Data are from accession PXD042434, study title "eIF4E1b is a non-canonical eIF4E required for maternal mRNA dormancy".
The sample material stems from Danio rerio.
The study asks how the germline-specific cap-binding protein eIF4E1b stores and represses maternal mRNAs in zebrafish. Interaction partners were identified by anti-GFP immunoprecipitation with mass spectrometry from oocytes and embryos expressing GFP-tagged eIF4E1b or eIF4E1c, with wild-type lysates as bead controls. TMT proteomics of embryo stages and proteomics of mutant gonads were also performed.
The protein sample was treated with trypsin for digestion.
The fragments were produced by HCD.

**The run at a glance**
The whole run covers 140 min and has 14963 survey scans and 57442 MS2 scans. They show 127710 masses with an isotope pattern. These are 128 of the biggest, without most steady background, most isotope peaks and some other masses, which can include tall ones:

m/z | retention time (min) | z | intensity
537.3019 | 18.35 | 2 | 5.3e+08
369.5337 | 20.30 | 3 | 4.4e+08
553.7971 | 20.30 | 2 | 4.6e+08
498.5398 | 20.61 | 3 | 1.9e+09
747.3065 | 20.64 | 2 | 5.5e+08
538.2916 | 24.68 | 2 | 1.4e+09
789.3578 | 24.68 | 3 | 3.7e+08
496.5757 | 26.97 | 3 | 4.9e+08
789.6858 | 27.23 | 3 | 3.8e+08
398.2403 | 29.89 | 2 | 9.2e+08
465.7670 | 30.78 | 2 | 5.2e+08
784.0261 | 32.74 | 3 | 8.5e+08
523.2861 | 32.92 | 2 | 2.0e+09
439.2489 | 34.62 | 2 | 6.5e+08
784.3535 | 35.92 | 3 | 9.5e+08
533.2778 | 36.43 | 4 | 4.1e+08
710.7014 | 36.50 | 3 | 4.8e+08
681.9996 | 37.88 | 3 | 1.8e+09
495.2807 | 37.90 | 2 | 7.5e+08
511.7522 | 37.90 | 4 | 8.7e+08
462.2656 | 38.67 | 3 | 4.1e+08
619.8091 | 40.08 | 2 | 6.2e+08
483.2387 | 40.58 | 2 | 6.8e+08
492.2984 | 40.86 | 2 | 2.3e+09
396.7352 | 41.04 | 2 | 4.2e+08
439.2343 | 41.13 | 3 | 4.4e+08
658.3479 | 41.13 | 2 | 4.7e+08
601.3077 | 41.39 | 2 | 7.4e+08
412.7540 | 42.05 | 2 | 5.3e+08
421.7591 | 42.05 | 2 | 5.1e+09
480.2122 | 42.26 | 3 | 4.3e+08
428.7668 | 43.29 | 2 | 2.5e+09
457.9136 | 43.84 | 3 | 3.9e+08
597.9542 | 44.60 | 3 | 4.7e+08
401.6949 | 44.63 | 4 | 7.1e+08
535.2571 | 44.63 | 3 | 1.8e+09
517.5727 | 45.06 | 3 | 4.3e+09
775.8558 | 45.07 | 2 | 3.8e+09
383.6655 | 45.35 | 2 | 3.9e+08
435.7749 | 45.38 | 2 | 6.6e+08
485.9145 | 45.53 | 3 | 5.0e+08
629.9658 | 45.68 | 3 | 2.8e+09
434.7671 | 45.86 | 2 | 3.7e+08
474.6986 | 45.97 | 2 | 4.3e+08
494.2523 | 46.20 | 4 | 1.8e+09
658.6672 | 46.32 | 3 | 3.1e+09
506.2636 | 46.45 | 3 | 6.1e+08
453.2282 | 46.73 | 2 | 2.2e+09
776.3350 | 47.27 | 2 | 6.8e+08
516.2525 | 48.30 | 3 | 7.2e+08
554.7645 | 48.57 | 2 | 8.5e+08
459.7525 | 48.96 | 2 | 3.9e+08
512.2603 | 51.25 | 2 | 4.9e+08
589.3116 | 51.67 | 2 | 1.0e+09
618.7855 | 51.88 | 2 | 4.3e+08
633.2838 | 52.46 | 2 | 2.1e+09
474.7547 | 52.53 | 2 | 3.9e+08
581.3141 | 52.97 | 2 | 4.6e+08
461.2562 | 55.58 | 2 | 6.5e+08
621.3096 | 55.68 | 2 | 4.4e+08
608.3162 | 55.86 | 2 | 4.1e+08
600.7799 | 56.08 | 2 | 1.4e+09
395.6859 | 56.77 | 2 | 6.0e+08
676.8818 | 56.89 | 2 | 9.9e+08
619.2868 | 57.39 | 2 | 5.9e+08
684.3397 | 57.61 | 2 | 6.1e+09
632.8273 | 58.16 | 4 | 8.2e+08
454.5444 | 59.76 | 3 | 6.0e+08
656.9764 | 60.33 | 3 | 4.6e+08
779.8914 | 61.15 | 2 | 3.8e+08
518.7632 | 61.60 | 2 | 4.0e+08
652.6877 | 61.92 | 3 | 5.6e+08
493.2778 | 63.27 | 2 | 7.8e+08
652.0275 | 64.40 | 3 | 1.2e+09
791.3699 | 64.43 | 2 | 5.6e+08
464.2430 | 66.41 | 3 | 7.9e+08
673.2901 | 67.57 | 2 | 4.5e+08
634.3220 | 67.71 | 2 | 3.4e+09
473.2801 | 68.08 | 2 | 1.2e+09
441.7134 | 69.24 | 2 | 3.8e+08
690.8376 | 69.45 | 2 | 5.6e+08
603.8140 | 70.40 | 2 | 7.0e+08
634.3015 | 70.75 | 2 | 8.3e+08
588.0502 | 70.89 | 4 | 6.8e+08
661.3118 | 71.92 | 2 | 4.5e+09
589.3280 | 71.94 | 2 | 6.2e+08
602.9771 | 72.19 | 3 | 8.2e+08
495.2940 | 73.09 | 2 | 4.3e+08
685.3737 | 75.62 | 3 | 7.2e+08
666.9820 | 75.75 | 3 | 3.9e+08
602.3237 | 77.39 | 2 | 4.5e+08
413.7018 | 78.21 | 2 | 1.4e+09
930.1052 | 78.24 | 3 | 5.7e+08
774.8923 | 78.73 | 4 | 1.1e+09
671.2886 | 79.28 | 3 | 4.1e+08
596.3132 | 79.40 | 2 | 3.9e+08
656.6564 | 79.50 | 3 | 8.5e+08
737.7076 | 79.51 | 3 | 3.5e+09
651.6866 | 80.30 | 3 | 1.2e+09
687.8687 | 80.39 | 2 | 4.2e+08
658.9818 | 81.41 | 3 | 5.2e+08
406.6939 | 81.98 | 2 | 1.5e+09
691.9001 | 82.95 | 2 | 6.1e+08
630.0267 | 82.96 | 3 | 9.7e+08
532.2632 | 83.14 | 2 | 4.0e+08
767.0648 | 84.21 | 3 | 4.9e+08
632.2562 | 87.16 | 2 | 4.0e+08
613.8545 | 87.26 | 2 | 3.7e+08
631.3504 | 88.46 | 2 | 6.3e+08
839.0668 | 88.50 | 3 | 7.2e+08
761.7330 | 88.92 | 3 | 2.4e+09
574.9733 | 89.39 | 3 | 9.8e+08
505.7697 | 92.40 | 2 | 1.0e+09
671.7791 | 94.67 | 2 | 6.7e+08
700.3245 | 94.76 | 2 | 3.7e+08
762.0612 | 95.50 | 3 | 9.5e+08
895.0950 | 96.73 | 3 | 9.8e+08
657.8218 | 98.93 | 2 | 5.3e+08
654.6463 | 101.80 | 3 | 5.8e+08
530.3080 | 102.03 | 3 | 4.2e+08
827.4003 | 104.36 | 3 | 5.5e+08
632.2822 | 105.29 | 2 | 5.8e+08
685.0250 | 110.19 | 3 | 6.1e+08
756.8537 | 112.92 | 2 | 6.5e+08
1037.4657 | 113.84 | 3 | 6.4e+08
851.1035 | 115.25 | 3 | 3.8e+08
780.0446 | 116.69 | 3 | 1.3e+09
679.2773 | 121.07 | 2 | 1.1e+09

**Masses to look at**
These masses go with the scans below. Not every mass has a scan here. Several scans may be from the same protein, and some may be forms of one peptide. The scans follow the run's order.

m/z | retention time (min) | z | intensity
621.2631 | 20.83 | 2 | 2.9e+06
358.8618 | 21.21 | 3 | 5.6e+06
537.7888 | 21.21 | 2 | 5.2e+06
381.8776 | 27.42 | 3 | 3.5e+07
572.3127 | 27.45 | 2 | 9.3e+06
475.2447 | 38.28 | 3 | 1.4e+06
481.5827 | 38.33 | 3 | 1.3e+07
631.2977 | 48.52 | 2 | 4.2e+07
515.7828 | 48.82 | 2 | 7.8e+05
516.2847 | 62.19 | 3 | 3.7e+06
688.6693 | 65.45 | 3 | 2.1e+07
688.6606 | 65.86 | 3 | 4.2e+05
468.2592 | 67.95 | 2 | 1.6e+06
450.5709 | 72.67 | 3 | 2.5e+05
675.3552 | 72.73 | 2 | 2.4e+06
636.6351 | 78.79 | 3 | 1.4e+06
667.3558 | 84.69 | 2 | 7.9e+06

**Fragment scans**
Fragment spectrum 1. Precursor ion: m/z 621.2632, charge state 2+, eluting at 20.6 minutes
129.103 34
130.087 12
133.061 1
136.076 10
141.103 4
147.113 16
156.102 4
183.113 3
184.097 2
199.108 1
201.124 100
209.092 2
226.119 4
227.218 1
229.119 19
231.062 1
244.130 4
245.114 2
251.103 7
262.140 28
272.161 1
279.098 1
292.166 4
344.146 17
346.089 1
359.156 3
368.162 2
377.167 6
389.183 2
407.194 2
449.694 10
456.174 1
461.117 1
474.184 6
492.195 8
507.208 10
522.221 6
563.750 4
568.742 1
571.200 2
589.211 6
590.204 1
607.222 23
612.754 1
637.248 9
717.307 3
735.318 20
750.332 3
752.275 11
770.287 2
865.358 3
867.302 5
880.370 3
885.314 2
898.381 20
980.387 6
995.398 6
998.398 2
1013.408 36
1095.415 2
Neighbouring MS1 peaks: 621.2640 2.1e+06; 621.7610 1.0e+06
Peptide call: DKDDDETFEK
Confidence: fairly high
Source protein: Eukaryotic translation initiation factor 4 gamma 1-like isoform X1 (eif4g1b, A0AC58HE06)
Matched peaks: 129.103 y1-18 | 130.087 y1-17 | 147.113 y1 | 226.119 b2-18 | 244.130 b2 | 359.156 b3 | 456.174 b4-18 | 474.184 b4 | 563.750 y9^2+ | 571.200 b5-18 | 589.211 b5 | 612.754 parent-17^2+ | 750.332 y6-18 | 865.358 y7-18 | 980.387 y8-18 | 998.398 y8 | 1095.415 b9

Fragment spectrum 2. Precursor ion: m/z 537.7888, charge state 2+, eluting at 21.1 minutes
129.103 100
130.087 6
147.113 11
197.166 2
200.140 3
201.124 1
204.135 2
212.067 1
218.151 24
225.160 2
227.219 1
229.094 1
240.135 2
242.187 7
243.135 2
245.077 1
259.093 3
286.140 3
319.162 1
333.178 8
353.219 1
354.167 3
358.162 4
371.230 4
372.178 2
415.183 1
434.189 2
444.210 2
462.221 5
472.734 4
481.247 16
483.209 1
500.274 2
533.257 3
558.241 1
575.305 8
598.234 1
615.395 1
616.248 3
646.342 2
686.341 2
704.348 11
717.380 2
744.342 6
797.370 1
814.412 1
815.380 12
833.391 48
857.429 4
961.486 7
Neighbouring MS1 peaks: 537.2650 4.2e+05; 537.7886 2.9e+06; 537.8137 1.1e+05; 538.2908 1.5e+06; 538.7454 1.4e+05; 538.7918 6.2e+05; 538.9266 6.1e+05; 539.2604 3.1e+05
Peptide call: LKEELEDAK
Confidence: high
Source protein: Eukaryotic translation initiation factor 4 gamma 1-like isoform X1 (eif4g1b, A0AC58HE06)
Matched peaks: 129.103 y1-18 | 130.087 y1-17 | 147.113 y1 | 200.140 y2-18 | 201.124 y2-17 | 218.151 y2 | 225.160 b2-17 | 242.187 b2 | 243.135 internal EL | 245.077 internal ED | 259.093 internal EE | 333.178 y3 | 353.219 b3-18 | 354.167 internal EEL-18 | 358.162 internal LED | 371.230 b3 | 372.178 internal EEL | 444.210 y4-18 | 462.221 y4 | 472.734 y8-17^2+ | 481.247 y8^2+ | 500.274 b4 | 575.305 y5 | 686.341 y6-18 | 704.348 y6 | 815.380 y7-18 | 833.391 y7 | 857.429 b7 | 961.486 y8

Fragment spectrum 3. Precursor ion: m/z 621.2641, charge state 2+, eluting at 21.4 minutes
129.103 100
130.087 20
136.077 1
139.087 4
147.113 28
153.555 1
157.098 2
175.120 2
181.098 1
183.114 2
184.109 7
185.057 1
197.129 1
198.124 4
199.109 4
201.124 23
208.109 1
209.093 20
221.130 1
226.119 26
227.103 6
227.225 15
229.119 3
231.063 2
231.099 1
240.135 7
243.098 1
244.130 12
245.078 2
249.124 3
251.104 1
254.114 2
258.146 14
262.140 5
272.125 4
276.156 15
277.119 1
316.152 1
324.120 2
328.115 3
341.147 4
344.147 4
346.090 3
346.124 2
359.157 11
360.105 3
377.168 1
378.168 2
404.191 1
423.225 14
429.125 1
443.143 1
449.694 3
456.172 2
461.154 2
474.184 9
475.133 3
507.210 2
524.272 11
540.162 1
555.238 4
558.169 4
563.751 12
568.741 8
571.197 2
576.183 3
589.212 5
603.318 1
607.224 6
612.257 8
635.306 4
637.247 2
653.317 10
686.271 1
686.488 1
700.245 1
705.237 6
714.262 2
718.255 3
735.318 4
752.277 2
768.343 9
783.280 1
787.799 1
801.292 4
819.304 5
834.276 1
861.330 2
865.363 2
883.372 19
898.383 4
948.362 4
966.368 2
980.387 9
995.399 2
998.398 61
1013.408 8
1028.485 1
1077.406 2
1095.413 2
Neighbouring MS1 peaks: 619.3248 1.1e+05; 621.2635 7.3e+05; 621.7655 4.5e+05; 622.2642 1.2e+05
Same precursor as scan 1. The peaks in common include that scan's b2, b3, b4, b5, b9, y1, y8 and y9^2+.
Peptide call: DKDDDETFEK
Confidence: high
Source protein: Eukaryotic translation initiation factor 4 gamma 1-like isoform X1 (eif4g1b, A0AC58HE06)
Matched peaks: 129.103 y1-18 | 130.087 y1-17 | 147.113 y1 | 221.130 internal TF-28 | 226.119 b2-18 | 227.103 b2-17 | 231.063 internal DD | 231.099 internal ET | 244.130 b2 | 245.078 internal DE | 249.124 internal TF | 258.146 y2-18 | 276.156 y2 | 277.119 internal FE | 328.115 internal DET-18 | 341.147 b3-18 | 346.090 internal DDD | 346.124 internal DET | 359.157 b3 | 360.105 internal DDE | 378.168 internal ETF | 423.225 y3 | 456.172 b4-18 | 461.154 internal DDET | 474.184 b4 | 475.133 internal DDDE | 507.210 internal ETFE | 524.272 y4 | 555.238 y9-17^2+ | 563.751 y9^2+ | 571.197 b5-18 | 589.212 b5 | 612.257 parent-18^2+ | 635.306 y5-18 | 653.317 y5 | 700.245 b6-18 | 718.255 b6 | 768.343 y6 | 801.292 b7-18 | 819.304 b7 | 865.363 y7-18 | 883.372 y7 | 948.362 b8-18 | 966.368 b8 | 980.387 y8-18 | 998.398 y8 | 1077.406 b9-18 | 1095.413 b9

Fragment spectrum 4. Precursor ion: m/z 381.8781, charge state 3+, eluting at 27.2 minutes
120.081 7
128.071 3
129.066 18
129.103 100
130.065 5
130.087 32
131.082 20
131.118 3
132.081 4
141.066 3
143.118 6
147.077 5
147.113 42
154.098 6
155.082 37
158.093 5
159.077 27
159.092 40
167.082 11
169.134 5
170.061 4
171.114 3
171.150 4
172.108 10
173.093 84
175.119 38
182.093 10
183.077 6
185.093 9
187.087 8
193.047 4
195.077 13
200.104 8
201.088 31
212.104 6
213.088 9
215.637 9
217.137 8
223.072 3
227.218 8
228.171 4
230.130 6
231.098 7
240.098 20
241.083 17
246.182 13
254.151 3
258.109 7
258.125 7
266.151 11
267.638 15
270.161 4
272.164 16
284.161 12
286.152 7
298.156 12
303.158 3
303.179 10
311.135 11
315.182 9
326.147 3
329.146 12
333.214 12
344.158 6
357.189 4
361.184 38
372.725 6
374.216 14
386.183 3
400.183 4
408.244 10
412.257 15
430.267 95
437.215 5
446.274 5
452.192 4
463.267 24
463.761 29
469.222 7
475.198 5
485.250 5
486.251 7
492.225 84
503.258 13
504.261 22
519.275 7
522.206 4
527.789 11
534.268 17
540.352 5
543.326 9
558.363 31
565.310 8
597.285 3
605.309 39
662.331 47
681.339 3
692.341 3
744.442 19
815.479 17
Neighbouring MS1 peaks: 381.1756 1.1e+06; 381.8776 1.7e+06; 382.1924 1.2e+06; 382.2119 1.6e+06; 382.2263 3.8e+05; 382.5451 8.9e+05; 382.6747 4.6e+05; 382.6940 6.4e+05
Peptide call: AEQAWKPSVK
Confidence: high
Source protein: Eukaryotic translation initiation factor 4 gamma 1-like isoform X1 (eif4g1b, A0AC58HE06)
Matched peaks: 129.103 y1-18 | 130.087 y1-17 | 147.113 y1 | 159.092 imm W | 173.093 a2 | 183.077 b2-18 | 201.088 b2 | 215.637 y4^2+ | 228.171 y2-18 | 246.182 y2 | 266.151 internal PSV-18 | 284.161 internal PSV | 311.135 b3-18 | 315.182 y8^3+ | 329.146 b3 | 333.214 y3 | 372.725 y6^2+ | 386.183 internal QAW | 400.183 b4 | 408.244 y7^2+ | 412.257 y4-18 | 430.267 y4 | 463.267 y8-18^2+ | 463.761 y8-17^2+ | 527.789 y9-18^2+ | 540.352 y5-18 | 558.363 y5 | 744.442 y6 | 815.479 y7
Looks chimeric with: ASAPFDR (2+), giving 159.077 b2 | 175.119 y1 | 437.215 y3 | 534.268 y4 | 605.309 y5 | 692.341 y6

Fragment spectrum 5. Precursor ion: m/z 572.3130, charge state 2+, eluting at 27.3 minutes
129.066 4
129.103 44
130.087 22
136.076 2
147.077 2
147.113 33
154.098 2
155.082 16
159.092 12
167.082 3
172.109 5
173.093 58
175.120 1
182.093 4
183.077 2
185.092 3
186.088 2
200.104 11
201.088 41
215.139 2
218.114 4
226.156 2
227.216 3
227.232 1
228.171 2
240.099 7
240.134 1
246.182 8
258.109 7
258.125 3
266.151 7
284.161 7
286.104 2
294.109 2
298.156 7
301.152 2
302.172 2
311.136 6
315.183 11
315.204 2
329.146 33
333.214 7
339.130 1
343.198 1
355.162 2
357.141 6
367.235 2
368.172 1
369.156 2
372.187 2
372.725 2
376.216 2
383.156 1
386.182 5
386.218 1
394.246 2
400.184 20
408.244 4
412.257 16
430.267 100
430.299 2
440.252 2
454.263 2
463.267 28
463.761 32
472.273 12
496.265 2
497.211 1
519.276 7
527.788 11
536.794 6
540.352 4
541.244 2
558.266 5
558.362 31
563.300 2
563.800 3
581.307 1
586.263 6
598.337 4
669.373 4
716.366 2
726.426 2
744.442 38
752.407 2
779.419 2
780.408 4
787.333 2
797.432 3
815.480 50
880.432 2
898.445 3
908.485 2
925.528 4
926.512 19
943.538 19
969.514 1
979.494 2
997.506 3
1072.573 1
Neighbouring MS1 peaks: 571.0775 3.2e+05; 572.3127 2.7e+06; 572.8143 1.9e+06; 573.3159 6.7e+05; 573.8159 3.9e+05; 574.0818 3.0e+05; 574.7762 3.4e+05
Same neutral mass as scan 4, at another charge and at about the same time. Recurring here: that scan's y2, y3, y4, y5, y6, y6^2+, y7 and y7^2+.
Peptide call: AEQAWKPSVK
Confidence: high
Source protein: Eukaryotic translation initiation factor 4 gamma 1-like isoform X1 (eif4g1b, A0AC58HE06)
Matched peaks: 129.103 y1-18 | 130.087 y1-17 | 147.113 y1 | 159.092 imm W | 167.082 internal PS-18 | 172.109 internal QA-28 | 173.093 a2 | 183.077 b2-18 | 185.092 internal PS | 200.104 internal QA | 201.088 b2 | 226.156 internal KP | 228.171 y2-18 | 240.099 internal EQ-18 | 246.182 y2 | 258.109 internal EQ | 258.125 internal AW | 266.151 internal PSV-18 | 284.161 internal PSV | 301.152 a3 | 311.136 b3-18 | 315.183 internal WK | 315.204 y3-18 | 329.146 b3 | 333.214 y3 | 372.187 a4 | 372.725 y6^2+ | 383.156 b4-17 | 386.182 internal QAW | 386.218 internal AWK | 400.184 b4 | 408.244 y7^2+ | 412.257 y4-18 | 430.267 y4 | 463.267 y8-18^2+ | 463.761 y8-17^2+ | 472.273 y8^2+ | 527.788 y9-18^2+ | 536.794 y9^2+ | 540.352 y5-18 | 558.266 a5 | 558.362 y5 | 563.800 parent-17^2+ | 586.263 b5 | 726.426 y6-18 | 744.442 y6 | 815.480 y7 | 880.432 b8-18 | 898.445 b8 | 925.528 y8-18 | 926.512 y8-17 | 943.538 y8 | 969.514 a9 | 979.494 b9-18 | 997.506 b9 | 1072.573 y9

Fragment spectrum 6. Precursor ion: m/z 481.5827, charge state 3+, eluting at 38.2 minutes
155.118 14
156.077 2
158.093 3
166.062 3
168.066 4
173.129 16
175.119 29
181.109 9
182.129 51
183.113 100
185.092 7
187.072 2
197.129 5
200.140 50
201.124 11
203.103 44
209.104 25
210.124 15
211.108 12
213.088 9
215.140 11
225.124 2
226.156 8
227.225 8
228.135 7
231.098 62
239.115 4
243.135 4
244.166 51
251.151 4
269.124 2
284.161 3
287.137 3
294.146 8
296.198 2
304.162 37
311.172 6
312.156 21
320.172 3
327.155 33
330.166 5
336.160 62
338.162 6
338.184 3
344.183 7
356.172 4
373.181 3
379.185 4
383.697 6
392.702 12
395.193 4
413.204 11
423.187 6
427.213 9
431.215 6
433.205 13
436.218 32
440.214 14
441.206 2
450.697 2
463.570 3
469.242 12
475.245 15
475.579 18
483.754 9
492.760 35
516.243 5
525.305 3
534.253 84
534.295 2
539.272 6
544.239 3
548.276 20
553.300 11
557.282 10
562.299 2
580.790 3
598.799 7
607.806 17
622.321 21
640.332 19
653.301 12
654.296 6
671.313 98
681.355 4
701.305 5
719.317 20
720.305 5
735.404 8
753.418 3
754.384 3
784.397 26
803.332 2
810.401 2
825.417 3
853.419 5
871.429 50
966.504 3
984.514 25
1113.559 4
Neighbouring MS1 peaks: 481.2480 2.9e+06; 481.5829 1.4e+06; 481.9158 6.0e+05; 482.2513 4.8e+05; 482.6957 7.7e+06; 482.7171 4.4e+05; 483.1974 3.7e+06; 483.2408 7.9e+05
Peptide call: QVTELSIHTEER picked at isotope +1
Confidence: high
Source protein: Eukaryotic translation initiation factor 4 gamma 1-like isoform X1 (eif4g1b, A0AC58HE06)
Matched peaks: 158.093 y1-17 | 173.129 internal VT-28 | 175.119 y1 | 183.113 internal VT-18 | 200.140 a2 | 201.124 internal VT | 203.103 internal TE-28 | 210.124 b2-18 | 211.108 b2-17 | 213.088 internal TE-18 | 215.140 internal EL-28 | 225.124 internal EL-18 | 228.135 b2 | 231.098 internal TE | 239.115 internal HT | 243.135 internal EL | 251.151 internal IH | 287.137 y2-17 | 304.162 y2 | 311.172 b3-18 | 312.156 b3-17 | 320.172 internal SIH-18 | 327.155 y5-18^2+ | 330.166 internal VTE | 336.160 y5^2+ | 338.184 internal SIH | 344.183 internal TEL | 383.697 y6-18^2+ | 392.702 y6^2+ | 427.213 y7-18^2+ | 431.215 internal TELS | 433.205 y3 | 436.218 y7^2+ | 440.214 b4-18 | 475.245 parent-18^3+ | 475.579 parent-18^3+ isotope | 483.754 y8-18^2+ | 492.760 y8^2+ | 516.243 y4-18 | 534.253 y4 | 548.276 y9-18^2+ | 553.300 b5-18 | 557.282 y9^2+ | 598.799 y10-18^2+ | 607.806 y10^2+ | 640.332 b6-18 | 653.301 y5-18 | 671.313 y5 | 753.418 b7-18 | 784.397 y6 | 853.419 y7-18 | 871.429 y7 | 966.504 y8-18 | 984.514 y8 | 1113.559 y9

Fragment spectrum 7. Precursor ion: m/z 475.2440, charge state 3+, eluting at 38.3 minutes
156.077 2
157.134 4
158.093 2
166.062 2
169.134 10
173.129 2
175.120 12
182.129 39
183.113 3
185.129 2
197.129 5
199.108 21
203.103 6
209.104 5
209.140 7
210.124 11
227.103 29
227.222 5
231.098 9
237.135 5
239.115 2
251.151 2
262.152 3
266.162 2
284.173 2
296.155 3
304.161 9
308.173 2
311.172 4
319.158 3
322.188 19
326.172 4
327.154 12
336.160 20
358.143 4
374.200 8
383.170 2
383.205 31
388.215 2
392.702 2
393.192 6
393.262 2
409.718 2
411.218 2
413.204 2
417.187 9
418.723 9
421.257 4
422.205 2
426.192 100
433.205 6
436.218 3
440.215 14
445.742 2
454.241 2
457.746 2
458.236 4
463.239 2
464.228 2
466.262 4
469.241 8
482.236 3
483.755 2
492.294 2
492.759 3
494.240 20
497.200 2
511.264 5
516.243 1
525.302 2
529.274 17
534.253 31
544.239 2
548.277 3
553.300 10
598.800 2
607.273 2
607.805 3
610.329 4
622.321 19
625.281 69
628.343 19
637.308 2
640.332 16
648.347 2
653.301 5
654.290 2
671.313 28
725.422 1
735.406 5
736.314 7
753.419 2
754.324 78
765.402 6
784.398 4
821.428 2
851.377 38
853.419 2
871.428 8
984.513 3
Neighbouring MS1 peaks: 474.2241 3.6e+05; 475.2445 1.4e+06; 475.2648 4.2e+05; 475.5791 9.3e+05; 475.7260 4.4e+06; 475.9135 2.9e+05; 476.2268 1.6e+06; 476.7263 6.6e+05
Peptide call: QVTE(-h2o)LSIHTEER
Confidence: medium
Lower-ranked matches: QVT(-h2o)ELSIHTEER, very low
Source protein: Eukaryotic translation initiation factor 4 gamma 1-like isoform X1 (eif4g1b, A0AC58HE06)
Matched peaks under the best match: 158.093 y1-17 | 175.120 y1 | 210.124 b2-18 | 304.161 y2 | 311.172 b3-18 | 326.172 internal TE(-h2o)L | 327.154 y5-18^2+ | 336.160 y5^2+ | 392.702 y6^2+ | 413.204 internal TE(-h2o)LS | 422.205 b4-18 | 433.205 y3 | 436.218 y7^2+ | 440.215 b4 | 445.742 b8^2+ | 469.241 parent-18^3+ | 483.755 y8-18^2+ | 492.759 y8^2+ | 497.200 internal HTEE | 516.243 y4-18 | 525.302 a5 | 534.253 y4 | 548.277 y9^2+ | 553.300 b5 | 598.800 y10^2+ | 622.321 b6-18 | 640.332 b6 | 653.301 y5-18 | 654.290 y5-17 | 671.313 y5 | 725.422 a7 | 735.406 b7-18 | 753.419 b7 | 784.398 y6 | 853.419 y7-18 | 871.428 y7 | 984.513 y8

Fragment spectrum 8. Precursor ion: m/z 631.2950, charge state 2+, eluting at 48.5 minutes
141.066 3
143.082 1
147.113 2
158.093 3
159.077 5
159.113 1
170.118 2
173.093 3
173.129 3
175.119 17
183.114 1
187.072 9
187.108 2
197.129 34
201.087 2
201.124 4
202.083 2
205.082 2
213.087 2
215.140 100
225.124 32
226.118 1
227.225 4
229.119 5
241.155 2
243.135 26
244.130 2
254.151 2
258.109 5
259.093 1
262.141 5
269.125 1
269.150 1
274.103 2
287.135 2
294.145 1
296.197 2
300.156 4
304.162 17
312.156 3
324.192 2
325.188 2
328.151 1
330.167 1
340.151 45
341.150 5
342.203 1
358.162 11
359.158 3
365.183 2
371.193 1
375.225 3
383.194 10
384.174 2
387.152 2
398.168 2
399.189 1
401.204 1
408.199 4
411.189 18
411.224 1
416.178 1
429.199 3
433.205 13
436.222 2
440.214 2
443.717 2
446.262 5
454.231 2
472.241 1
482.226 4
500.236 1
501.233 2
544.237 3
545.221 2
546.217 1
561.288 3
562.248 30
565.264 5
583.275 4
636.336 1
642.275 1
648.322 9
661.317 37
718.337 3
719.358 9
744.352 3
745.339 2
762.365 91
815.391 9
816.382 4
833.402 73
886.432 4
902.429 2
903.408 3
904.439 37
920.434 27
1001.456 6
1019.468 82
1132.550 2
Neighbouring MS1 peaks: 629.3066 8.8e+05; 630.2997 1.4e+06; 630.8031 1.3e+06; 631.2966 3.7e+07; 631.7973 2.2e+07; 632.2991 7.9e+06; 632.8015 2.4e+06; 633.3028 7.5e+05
Peptide call: ELDAATVEEER
Confidence: fairly high
Source protein: Eukaryotic translation initiation factor 4 gamma 1-like isoform X1 (eif4g1b, A0AC58HE06)
Matched peaks: 143.082 internal AA | 158.093 y1-17 | 159.077 internal DA-28 | 173.093 internal AT | 173.129 internal TV-28 | 175.119 y1 | 183.114 internal TV-18 | 187.072 internal DA | 201.124 internal TV | 215.140 a2 | 225.124 b2-18 | 226.118 internal AAT-18 | 229.119 internal LD | 243.135 b2 | 244.130 internal AAT | 258.109 internal DAA | 259.093 internal EE | 287.135 y2-17 | 300.156 internal LDA | 304.162 y2 | 330.167 a3 | 340.151 b3-18 | 358.162 b3 | 359.158 internal DAAT | 371.193 internal LDAA | 401.204 a4 | 408.199 y7-18^2+ | 411.189 b4-18 | 416.178 y3-17 | 429.199 b4 | 433.205 y3 | 443.717 y8-18^2+ | 472.241 a5 | 482.226 b5-18 | 500.236 b5 | 501.233 y9-18^2+ | 544.237 y4-18 | 545.221 y4-17 | 562.248 y4 | 583.275 b6-18 | 661.317 y5 | 744.352 y6-18 | 745.339 y6-17 | 762.365 y6 | 815.391 y7-18 | 816.382 y7-17 | 833.402 y7 | 886.432 y8-18 | 904.439 y8 | 1001.456 y9-18 | 1019.468 y9 | 1132.550 y10

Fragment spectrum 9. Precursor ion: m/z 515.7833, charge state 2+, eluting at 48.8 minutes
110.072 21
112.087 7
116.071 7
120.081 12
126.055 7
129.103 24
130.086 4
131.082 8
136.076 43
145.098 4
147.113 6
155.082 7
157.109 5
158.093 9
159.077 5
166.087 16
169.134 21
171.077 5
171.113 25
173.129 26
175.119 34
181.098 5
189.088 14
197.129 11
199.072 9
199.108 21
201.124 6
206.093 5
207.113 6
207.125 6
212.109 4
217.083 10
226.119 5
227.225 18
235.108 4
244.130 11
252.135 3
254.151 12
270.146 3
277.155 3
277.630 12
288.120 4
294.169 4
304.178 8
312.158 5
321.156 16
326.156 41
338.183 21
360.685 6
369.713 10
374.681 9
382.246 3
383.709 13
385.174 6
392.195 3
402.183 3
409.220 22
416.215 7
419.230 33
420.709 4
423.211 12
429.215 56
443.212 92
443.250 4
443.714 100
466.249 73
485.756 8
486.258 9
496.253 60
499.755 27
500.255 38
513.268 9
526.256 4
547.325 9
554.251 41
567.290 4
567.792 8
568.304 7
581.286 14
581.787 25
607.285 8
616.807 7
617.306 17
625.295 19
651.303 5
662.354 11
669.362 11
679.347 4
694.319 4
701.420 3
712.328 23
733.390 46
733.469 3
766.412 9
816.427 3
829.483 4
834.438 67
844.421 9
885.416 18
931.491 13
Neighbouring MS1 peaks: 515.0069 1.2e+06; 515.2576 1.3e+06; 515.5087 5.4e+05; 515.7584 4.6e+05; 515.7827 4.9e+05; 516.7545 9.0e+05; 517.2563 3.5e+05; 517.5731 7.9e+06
Peptide call: VPTADKPGVF
Confidence: high
Source protein: Eukaryotic translation initiation factor 4 gamma 1-like isoform X1 (eif4g1b, A0AC58HE06)
Matched peaks: 120.081 imm F | 166.087 y1 | 169.134 a2 | 197.129 b2 | 252.135 internal PTA-18 | 254.151 internal PGV | 270.146 internal PTA | 288.120 internal TAD | 382.246 internal KPGV | 383.709 b8^2+ | 385.174 internal PTAD | 416.215 internal TADK | 419.230 y4 | 466.249 y9^2+ | 513.268 internal PTADK | 547.325 y5 | 662.354 y6 | 733.390 y7 | 766.412 b8 | 816.427 y8-18 | 834.438 y8 | 931.491 y9

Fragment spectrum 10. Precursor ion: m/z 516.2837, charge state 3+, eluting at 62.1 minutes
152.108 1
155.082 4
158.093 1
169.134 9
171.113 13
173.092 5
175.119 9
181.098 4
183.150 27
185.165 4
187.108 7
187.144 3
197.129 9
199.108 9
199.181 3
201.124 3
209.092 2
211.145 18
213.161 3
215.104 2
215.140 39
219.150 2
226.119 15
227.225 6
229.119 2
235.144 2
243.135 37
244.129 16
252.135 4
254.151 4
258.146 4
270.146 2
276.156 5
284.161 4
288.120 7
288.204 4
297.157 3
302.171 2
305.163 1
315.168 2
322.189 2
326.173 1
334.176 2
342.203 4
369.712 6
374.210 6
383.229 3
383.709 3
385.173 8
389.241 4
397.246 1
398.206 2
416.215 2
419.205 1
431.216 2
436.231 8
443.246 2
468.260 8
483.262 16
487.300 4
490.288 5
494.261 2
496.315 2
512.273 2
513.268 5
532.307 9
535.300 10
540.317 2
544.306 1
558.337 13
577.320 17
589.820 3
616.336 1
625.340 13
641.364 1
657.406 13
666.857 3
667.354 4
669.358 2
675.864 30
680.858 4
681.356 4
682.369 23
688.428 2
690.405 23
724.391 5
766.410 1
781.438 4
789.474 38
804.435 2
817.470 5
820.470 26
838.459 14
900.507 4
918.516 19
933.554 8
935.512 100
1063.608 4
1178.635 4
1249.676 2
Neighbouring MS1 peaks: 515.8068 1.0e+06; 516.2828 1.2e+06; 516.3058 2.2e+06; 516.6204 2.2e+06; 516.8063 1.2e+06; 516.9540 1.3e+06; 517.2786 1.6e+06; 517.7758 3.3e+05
Relative to scan 9, the neutral mass is about 516.28 Da heavier. The peaks in common include that scan's b2, b8 and b8^2+. Moved by the same mass: scan 9's y1 to 682.369 (y5 here), y4 to 935.512 (y8 here), y5 to 1063.608 (y9 here), y6 to 1178.635 (y10 here), y7 to 1249.676 (y11 here).
Peptide call: VPTADKPGVFVNFR
Confidence: high
Source protein: Eukaryotic translation initiation factor 4 gamma 1-like isoform X1 (eif4g1b, A0AC58HE06)
Matched peaks: 158.093 y1-17 | 169.134 a2 | 175.119 y1 | 197.129 b2 | 252.135 internal PTA-18 | 254.151 internal PGV | 270.146 internal PTA | 288.120 internal TAD | 305.163 y2-17 | 315.168 internal ADK | 322.189 y2 | 383.709 b8^2+ | 385.173 internal PTAD | 398.206 internal DKPG | 416.215 internal TADK | 419.205 y3-17 | 436.231 y3 | 468.260 y8^2+ | 483.262 y13^3+ | 513.268 internal PTADK | 532.307 y9^2+ | 535.300 y4 | 589.820 y10^2+ | 616.336 y11-18^2+ | 625.340 y11^2+ | 666.857 y12-18^2+ | 667.354 y12-17^2+ | 675.864 y12^2+ | 682.369 y5 | 724.391 y13^2+ | 766.410 b8 | 781.438 y6 | 838.459 y7 | 935.512 y8 | 1063.608 y9 | 1178.635 y10 | 1249.676 y11
Looks chimeric with: LEVLSTIEK (2+), giving 243.135 b2 | 276.156 y2 | 342.203 b3 | 389.241 y3 | 490.288 y4 | 577.320 y5 | 690.405 y6 | 789.474 y7 | 918.516 y8

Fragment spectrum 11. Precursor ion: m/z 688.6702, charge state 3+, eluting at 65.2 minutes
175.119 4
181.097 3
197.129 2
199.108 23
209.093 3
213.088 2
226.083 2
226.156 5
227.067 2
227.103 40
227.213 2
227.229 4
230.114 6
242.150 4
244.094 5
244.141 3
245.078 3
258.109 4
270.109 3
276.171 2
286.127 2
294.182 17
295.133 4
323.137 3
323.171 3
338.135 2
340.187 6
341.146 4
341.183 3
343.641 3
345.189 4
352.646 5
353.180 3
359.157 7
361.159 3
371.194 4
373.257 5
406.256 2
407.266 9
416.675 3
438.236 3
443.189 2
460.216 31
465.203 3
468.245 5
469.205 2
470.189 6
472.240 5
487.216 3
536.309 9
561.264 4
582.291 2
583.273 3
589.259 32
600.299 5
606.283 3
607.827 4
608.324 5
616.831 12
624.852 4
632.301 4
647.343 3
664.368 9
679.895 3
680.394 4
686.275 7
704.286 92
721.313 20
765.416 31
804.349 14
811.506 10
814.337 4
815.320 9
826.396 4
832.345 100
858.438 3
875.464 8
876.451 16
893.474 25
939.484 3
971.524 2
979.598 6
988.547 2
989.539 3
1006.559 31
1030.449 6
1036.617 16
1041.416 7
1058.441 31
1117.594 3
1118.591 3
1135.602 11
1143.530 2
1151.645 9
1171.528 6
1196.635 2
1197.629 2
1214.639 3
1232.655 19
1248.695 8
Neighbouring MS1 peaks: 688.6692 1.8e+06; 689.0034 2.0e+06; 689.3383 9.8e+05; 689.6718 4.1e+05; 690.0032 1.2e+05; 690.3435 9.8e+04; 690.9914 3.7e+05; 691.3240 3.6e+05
Peptide call: RSTDEDQPELQTQELFK
Confidence: high
Source protein: Eukaryotic translation initiation factor 4 gamma 1-like isoform X1 (eif4g1b, A0AC58HE06)
Matched peaks: 199.108 internal PE-28 | 209.093 internal PE-18 | 227.067 internal DE-18 | 227.103 internal PE | 230.114 internal QT | 242.150 internal LQ | 244.094 internal DQ | 244.141 b2 | 245.078 internal DE | 258.109 internal QE | 276.171 y2-18 | 286.127 b5-18^2+ | 294.182 y2 | 295.133 b5^2+ | 340.187 internal PEL | 341.146 internal DQP | 343.641 b6-18^2+ | 345.189 b3 | 352.646 b6^2+ | 353.180 internal ELQ-18 | 359.157 internal TQE | 371.194 internal ELQ | 407.266 y3 | 416.675 b7^2+ | 438.236 y7-18^2+ | 443.189 b4-17 | 460.216 b4 | 465.203 b8^2+ | 468.245 internal QPEL | 470.189 internal EDQP | 472.240 internal ELQT | 487.216 internal QTQE | 536.309 y4 | 561.264 a5 | 589.259 b5 | 607.827 y10-18^2+ | 608.324 y10-18^2+ isotope | 616.831 y10^2+ | 647.343 y5-17 | 664.368 y5 | 686.275 b6-18 | 704.286 b6 | 765.416 y6 | 804.349 a7 | 814.337 b7-18 | 815.320 b7-17 | 832.345 b7 | 875.464 y7-18 | 876.451 y7-17 | 893.474 y7 | 988.547 y8-18 | 989.539 y8-17 | 1006.559 y8 | 1030.449 a9 | 1041.416 b9-17 | 1058.441 b9 | 1117.594 y9-18 | 1118.591 y9-18 isotope | 1135.602 y9 | 1143.530 a10 | 1171.528 b10 | 1214.639 y10-18 | 1232.655 y10

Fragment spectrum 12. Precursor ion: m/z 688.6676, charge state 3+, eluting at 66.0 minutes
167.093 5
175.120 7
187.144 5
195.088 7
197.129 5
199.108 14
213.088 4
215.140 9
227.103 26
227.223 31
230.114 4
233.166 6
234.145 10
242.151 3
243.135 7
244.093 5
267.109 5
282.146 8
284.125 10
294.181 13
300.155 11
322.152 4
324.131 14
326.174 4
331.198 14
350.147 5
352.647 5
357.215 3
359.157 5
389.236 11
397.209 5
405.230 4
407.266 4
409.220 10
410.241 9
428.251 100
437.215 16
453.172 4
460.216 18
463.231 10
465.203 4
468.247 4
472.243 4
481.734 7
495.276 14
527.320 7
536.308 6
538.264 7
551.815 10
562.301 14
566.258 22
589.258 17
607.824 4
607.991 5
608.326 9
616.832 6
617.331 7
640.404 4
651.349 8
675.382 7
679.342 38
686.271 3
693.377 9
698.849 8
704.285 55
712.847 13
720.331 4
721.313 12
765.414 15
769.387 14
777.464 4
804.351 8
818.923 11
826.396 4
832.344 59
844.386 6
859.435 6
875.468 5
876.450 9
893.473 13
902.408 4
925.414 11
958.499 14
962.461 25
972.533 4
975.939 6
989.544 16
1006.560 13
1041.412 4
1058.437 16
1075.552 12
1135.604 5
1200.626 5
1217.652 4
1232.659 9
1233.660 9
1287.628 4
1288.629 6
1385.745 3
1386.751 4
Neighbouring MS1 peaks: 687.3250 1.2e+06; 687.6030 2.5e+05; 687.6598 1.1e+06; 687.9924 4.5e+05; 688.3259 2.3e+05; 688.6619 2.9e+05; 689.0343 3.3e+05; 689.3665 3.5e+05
The same precursor as scan 11. The peaks in common include scan 11's y3, y4, y6, y7, y8, y9, y10 and y10^2+.
Peptide call: RSTDEDQPELQTQELFK
Confidence: high
Source protein: Eukaryotic translation initiation factor 4 gamma 1-like isoform X1 (eif4g1b, A0AC58HE06)
Matched peaks: 294.181 y2 | 352.647 b6^2+ | 359.157 internal TQE | 407.266 y3 | 460.216 b4 | 465.203 b8^2+ | 468.247 internal QPEL | 472.243 internal ELQT | 536.308 y4 | 589.258 b5 | 607.824 y10-18^2+ | 616.832 y10^2+ | 617.331 y10^2+ isotope | 686.271 b6-18 | 704.285 b6 | 765.414 y6 | 804.351 a7 | 832.344 b7 | 875.468 y7-18 | 876.450 y7-17 | 893.473 y7 | 1006.560 y8 | 1041.412 b9-17 | 1058.437 b9 | 1135.604 y9 | 1232.659 y10 | 1233.660 y10 isotope

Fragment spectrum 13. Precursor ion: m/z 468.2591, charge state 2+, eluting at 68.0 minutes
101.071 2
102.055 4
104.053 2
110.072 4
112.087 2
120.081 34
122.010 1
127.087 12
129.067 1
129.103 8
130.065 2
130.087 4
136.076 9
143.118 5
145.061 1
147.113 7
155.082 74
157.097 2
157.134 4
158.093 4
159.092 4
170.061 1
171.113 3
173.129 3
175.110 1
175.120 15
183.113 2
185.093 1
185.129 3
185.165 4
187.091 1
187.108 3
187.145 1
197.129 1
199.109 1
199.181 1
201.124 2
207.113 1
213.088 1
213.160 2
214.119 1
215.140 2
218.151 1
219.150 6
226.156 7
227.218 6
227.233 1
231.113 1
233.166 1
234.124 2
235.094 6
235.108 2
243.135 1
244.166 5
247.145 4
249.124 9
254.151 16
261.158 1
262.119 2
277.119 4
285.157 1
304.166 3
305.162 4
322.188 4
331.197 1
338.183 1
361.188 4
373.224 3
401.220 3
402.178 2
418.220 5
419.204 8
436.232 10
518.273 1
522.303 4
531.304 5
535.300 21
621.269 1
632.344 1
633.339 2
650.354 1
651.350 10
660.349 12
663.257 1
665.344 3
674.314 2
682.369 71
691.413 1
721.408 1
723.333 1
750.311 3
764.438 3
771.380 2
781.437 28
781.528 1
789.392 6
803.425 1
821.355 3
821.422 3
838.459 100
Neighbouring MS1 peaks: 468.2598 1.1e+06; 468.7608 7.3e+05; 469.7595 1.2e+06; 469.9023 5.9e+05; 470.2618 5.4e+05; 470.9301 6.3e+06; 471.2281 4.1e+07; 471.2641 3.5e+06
Relative to scan 10, the neutral mass is about 611.33 Da lighter. Shared peaks include that scan's y1, y2, y3, y4, y5, y6 and y7. Shifted by that mass: that scan's b8 to 155.082 (b2 here).
Peptide call: PGVFVNFR
Confidence: high
Source protein: Eukaryotic translation initiation factor 4 gamma 1-like isoform X1 (eif4g1b, A0AC58HE06)
Matched peaks: 112.087 imm R-17 | 120.081 imm F | 127.087 a2 | 129.103 internal GV-28 | 155.082 b2 | 157.097 internal GV | 158.093 y1-17 | 175.120 y1 | 214.119 internal VN | 219.150 internal VF-28 | 226.156 a3 | 234.124 internal NF-28 | 247.145 internal VF | 254.151 b3 | 262.119 internal NF | 304.166 internal GVF | 305.162 y2-17 | 322.188 y2 | 361.188 internal FVN | 373.224 a4 | 401.220 b4 | 418.220 y3-18 | 419.204 y3-17 | 436.232 y3 | 518.273 y4-17 | 535.300 y4 | 665.344 y5-17 | 682.369 y5 | 781.437 y6 | 838.459 y7

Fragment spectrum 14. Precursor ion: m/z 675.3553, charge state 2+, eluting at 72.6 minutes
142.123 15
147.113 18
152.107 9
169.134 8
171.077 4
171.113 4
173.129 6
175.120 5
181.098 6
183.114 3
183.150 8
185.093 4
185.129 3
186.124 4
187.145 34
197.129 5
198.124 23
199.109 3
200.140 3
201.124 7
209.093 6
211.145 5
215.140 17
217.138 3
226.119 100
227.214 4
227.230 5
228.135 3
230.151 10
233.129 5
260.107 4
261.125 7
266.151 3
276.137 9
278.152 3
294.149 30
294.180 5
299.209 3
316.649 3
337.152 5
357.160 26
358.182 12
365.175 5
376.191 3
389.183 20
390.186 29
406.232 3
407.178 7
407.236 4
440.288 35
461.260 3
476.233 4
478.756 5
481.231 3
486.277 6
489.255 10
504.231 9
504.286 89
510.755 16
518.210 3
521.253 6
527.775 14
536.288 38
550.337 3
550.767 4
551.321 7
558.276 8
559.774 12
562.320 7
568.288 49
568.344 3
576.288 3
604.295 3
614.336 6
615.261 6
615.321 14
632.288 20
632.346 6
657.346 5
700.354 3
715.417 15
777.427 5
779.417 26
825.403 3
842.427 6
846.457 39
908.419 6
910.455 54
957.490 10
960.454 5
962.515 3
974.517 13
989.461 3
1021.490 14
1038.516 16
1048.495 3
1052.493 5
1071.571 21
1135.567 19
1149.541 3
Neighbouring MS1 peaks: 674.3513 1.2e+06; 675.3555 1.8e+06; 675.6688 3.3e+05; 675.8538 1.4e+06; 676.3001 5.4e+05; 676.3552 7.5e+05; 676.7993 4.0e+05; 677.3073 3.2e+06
Peptide call: LTPQMFQPLM(ox)K
Confidence: high
Source protein: Eukaryotic translation initiation factor 4 gamma 1-like isoform X1 (eif4g1b, A0AC58HE06)
Matched peaks: 147.113 y1 | 187.145 a2 | 197.129 b2-18 | 215.140 b2 | 230.151 y2-64 | 276.137 y2-18 | 294.149 y2 | 294.180 b3-18 | 357.160 internal PQM | 358.182 internal PLM(ox) | 407.178 internal QMF | 407.236 y3 | 440.288 y4-64 | 486.277 y4-18 | 504.231 internal PQMF | 504.286 y4 | 536.288 y9-64^2+ | 559.774 y9-17^2+ | 568.288 y9^2+ | 568.344 y5-64 | 615.321 y5-17 | 632.288 internal PQMFQ | 632.346 y5 | 700.354 b6-18 | 715.417 y6-64 | 779.417 y6 | 846.457 y7-64 | 910.455 y7 | 974.517 y8-64 | 1021.490 y8-17 | 1038.516 y8 | 1071.571 y9-64 | 1135.567 y9

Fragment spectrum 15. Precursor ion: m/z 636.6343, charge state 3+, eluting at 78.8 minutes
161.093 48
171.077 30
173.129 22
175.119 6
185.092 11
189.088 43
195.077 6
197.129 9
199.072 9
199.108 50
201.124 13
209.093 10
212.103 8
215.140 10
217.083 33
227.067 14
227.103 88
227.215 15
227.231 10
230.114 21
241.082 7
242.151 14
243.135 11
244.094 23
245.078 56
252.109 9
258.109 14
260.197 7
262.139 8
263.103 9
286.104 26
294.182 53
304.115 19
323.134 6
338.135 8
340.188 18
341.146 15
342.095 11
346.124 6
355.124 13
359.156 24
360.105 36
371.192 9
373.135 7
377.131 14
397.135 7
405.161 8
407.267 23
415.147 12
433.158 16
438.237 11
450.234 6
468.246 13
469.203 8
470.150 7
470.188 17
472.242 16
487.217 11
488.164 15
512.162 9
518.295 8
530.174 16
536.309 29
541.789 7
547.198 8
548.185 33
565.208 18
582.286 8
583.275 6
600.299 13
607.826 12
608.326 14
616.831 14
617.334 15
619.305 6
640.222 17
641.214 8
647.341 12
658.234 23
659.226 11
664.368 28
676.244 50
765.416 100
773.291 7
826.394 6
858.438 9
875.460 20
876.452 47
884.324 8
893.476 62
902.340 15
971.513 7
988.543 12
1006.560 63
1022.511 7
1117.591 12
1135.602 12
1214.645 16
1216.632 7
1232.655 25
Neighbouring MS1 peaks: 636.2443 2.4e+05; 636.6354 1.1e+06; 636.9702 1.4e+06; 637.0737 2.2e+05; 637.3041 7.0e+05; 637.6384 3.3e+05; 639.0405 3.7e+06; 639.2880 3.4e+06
Compared with scan 12, the neutral mass is about 156.10 Da lighter. Shared peaks include scan 12's y3, y4, y6, y7, y8, y9, y10 and y10^2+. Shifted by that mass: scan 12's b4 to 304.115 (b3 here), b5 to 433.158 (b4 here), b6 to 548.185 (b5 here), b7 to 676.244 (b6 here), b9 to 902.340 (b8 here).
Peptide call: STDEDQPELQTQELFK
Confidence: high
Source protein: Eukaryotic translation initiation factor 4 gamma 1-like isoform X1 (eif4g1b, A0AC58HE06)
Matched peaks: 161.093 a2 | 171.077 b2-18 | 189.088 b2 | 199.072 internal TD-18 | 199.108 internal PE-28 | 209.093 internal PE-18 | 212.103 internal QT-18 | 215.140 internal EL-28 | 217.083 internal TD | 227.067 internal DE-18 | 227.103 internal PE | 230.114 internal QT | 242.151 internal LQ | 243.135 internal EL | 244.094 internal DQ | 245.078 internal DE | 258.109 internal QE | 286.104 b3-18 | 294.182 y2 | 304.115 b3 | 340.188 internal PEL | 341.146 internal DQP | 342.095 internal DED-18 | 346.124 internal TDE | 355.124 internal EDQ-18 | 359.156 internal TQE | 360.105 internal DED | 371.192 internal ELQ | 373.135 internal EDQ | 405.161 a4 | 407.267 y3 | 415.147 b4-18 | 433.158 b4 | 438.237 y7-18^2+ | 468.246 internal QPEL | 470.188 internal EDQP | 472.242 internal ELQT | 487.217 internal QTQE | 488.164 internal DEDQ | 518.295 y4-18 | 530.174 b5-18 | 536.309 y4 | 548.185 b5 | 607.826 y10-18^2+ | 608.326 y10-18^2+ isotope | 616.831 y10^2+ | 617.334 y10^2+ isotope | 647.341 y5-17 | 658.234 b6-18 | 664.368 y5 | 676.244 b6 | 765.416 y6 | 773.291 b7 | 875.460 y7-18 | 876.452 y7-17 | 884.324 b8-18 | 893.476 y7 | 902.340 b8 | 988.543 y8-18 | 1006.560 y8 | 1117.591 y9-18 | 1135.602 y9 | 1214.645 y10-18 | 1232.655 y10

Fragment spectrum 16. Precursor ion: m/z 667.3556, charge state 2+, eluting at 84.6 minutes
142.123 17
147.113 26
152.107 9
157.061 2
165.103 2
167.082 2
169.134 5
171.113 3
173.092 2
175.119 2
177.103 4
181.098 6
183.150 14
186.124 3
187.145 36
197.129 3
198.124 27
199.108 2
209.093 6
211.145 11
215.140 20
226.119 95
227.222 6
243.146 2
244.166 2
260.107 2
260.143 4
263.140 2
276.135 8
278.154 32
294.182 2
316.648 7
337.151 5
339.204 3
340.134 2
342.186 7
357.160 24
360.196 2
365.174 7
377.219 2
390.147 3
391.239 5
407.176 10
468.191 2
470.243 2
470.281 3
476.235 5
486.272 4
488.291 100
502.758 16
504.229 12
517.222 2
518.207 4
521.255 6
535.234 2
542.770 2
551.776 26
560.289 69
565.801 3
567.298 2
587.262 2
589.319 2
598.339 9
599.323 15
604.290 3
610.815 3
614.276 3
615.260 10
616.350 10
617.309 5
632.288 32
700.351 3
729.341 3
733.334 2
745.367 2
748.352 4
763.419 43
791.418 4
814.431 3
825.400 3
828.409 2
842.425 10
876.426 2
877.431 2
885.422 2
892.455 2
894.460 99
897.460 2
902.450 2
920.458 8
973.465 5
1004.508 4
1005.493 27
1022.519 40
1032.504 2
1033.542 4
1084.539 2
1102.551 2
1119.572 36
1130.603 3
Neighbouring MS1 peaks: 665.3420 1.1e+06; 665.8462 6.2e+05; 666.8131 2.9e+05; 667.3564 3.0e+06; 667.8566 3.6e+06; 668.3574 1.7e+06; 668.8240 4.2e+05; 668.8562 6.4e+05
Against scan 14, this peptide measures about 16.00 Da lighter. Recurring here: scan 14's b2 and y1. Shifted by that mass: that scan's y2 to 278.154, y3 to 391.239, y4 to 488.291, y5 to 616.350, y6 to 763.419.
Peptide call: LTPQMFQPLMK
Confidence: high
Source protein: Eukaryotic translation initiation factor 4 gamma 1-like isoform X1 (eif4g1b, A0AC58HE06)
Matched peaks: 147.113 y1 | 171.113 internal TP-28 | 181.098 internal TP-18 | 183.150 internal PL-28 | 187.145 a2 | 197.129 b2-18 | 198.124 internal PQ-28 | 199.108 internal TP | 211.145 internal PL | 215.140 b2 | 226.119 internal PQ | 260.107 internal QM | 260.143 y2-18 | 276.135 internal FQ | 278.154 y2 | 294.182 b3-18 | 339.204 internal QPL | 342.186 internal PLM | 357.160 internal PQM | 391.239 y3 | 407.176 internal QMF | 470.243 internal QPLM | 470.281 y4-18 | 486.272 internal FQPL | 488.291 y4 | 504.229 internal PQMF | 535.234 internal QMFQ | 551.776 y9-17^2+ | 560.289 y9^2+ | 599.323 y5-17 | 610.815 y10^2+ | 616.350 y5 | 632.288 internal PQMFQ | 700.351 b6-18 | 729.341 internal PQMFQP | 763.419 y6 | 828.409 b7-18 | 877.431 y7-17 | 894.460 y7 | 1005.493 y8-17 | 1022.519 y8 | 1102.551 y9-17 | 1119.572 y9

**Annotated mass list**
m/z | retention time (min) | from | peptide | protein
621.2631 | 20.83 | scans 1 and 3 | DKDDDETFEK | eif4g1b
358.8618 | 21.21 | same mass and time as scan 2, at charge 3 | LKEELEDAK | eif4g1b
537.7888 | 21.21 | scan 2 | LKEELEDAK | eif4g1b
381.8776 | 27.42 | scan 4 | AEQAWKPSVK | eif4g1b
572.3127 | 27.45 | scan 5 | AEQAWKPSVK | eif4g1b
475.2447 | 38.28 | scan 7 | QVTE(-h2o)LSIHTEER (site uncertain) | eif4g1b
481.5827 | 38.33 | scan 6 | QVTELSIHTEER picked at isotope +1 | eif4g1b
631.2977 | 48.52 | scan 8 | ELDAATVEEER | eif4g1b
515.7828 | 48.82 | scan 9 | VPTADKPGVF | eif4g1b
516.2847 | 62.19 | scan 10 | VPTADKPGVFVNFR | eif4g1b
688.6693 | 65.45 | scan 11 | RSTDEDQPELQTQELFK | eif4g1b
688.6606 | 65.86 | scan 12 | RSTDEDQPELQTQELFK | eif4g1b
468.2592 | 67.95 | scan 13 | PGVFVNFR | eif4g1b
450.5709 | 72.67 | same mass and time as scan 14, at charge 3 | LTPQMFQPLM(ox)K | eif4g1b
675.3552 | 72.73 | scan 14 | LTPQMFQPLM(ox)K | eif4g1b
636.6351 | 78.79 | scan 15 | STDEDQPELQTQELFK | eif4g1b
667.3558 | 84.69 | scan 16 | LTPQMFQPLMK | eif4g1b

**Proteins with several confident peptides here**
- Scans 1, 2, 3, 4, 5, 6, 7, 8, 9, 10, 11, 12, 13, 14, 15 and 16: 11 peptides of Eukaryotic translation initiation factor 4 gamma 1-like isoform X1 (eif4g1b, A0AC58HE06). These scans cover residues 797-823, 832-854, 888-901, 915-924, 928-938 and 941-949 of its 1693 residues.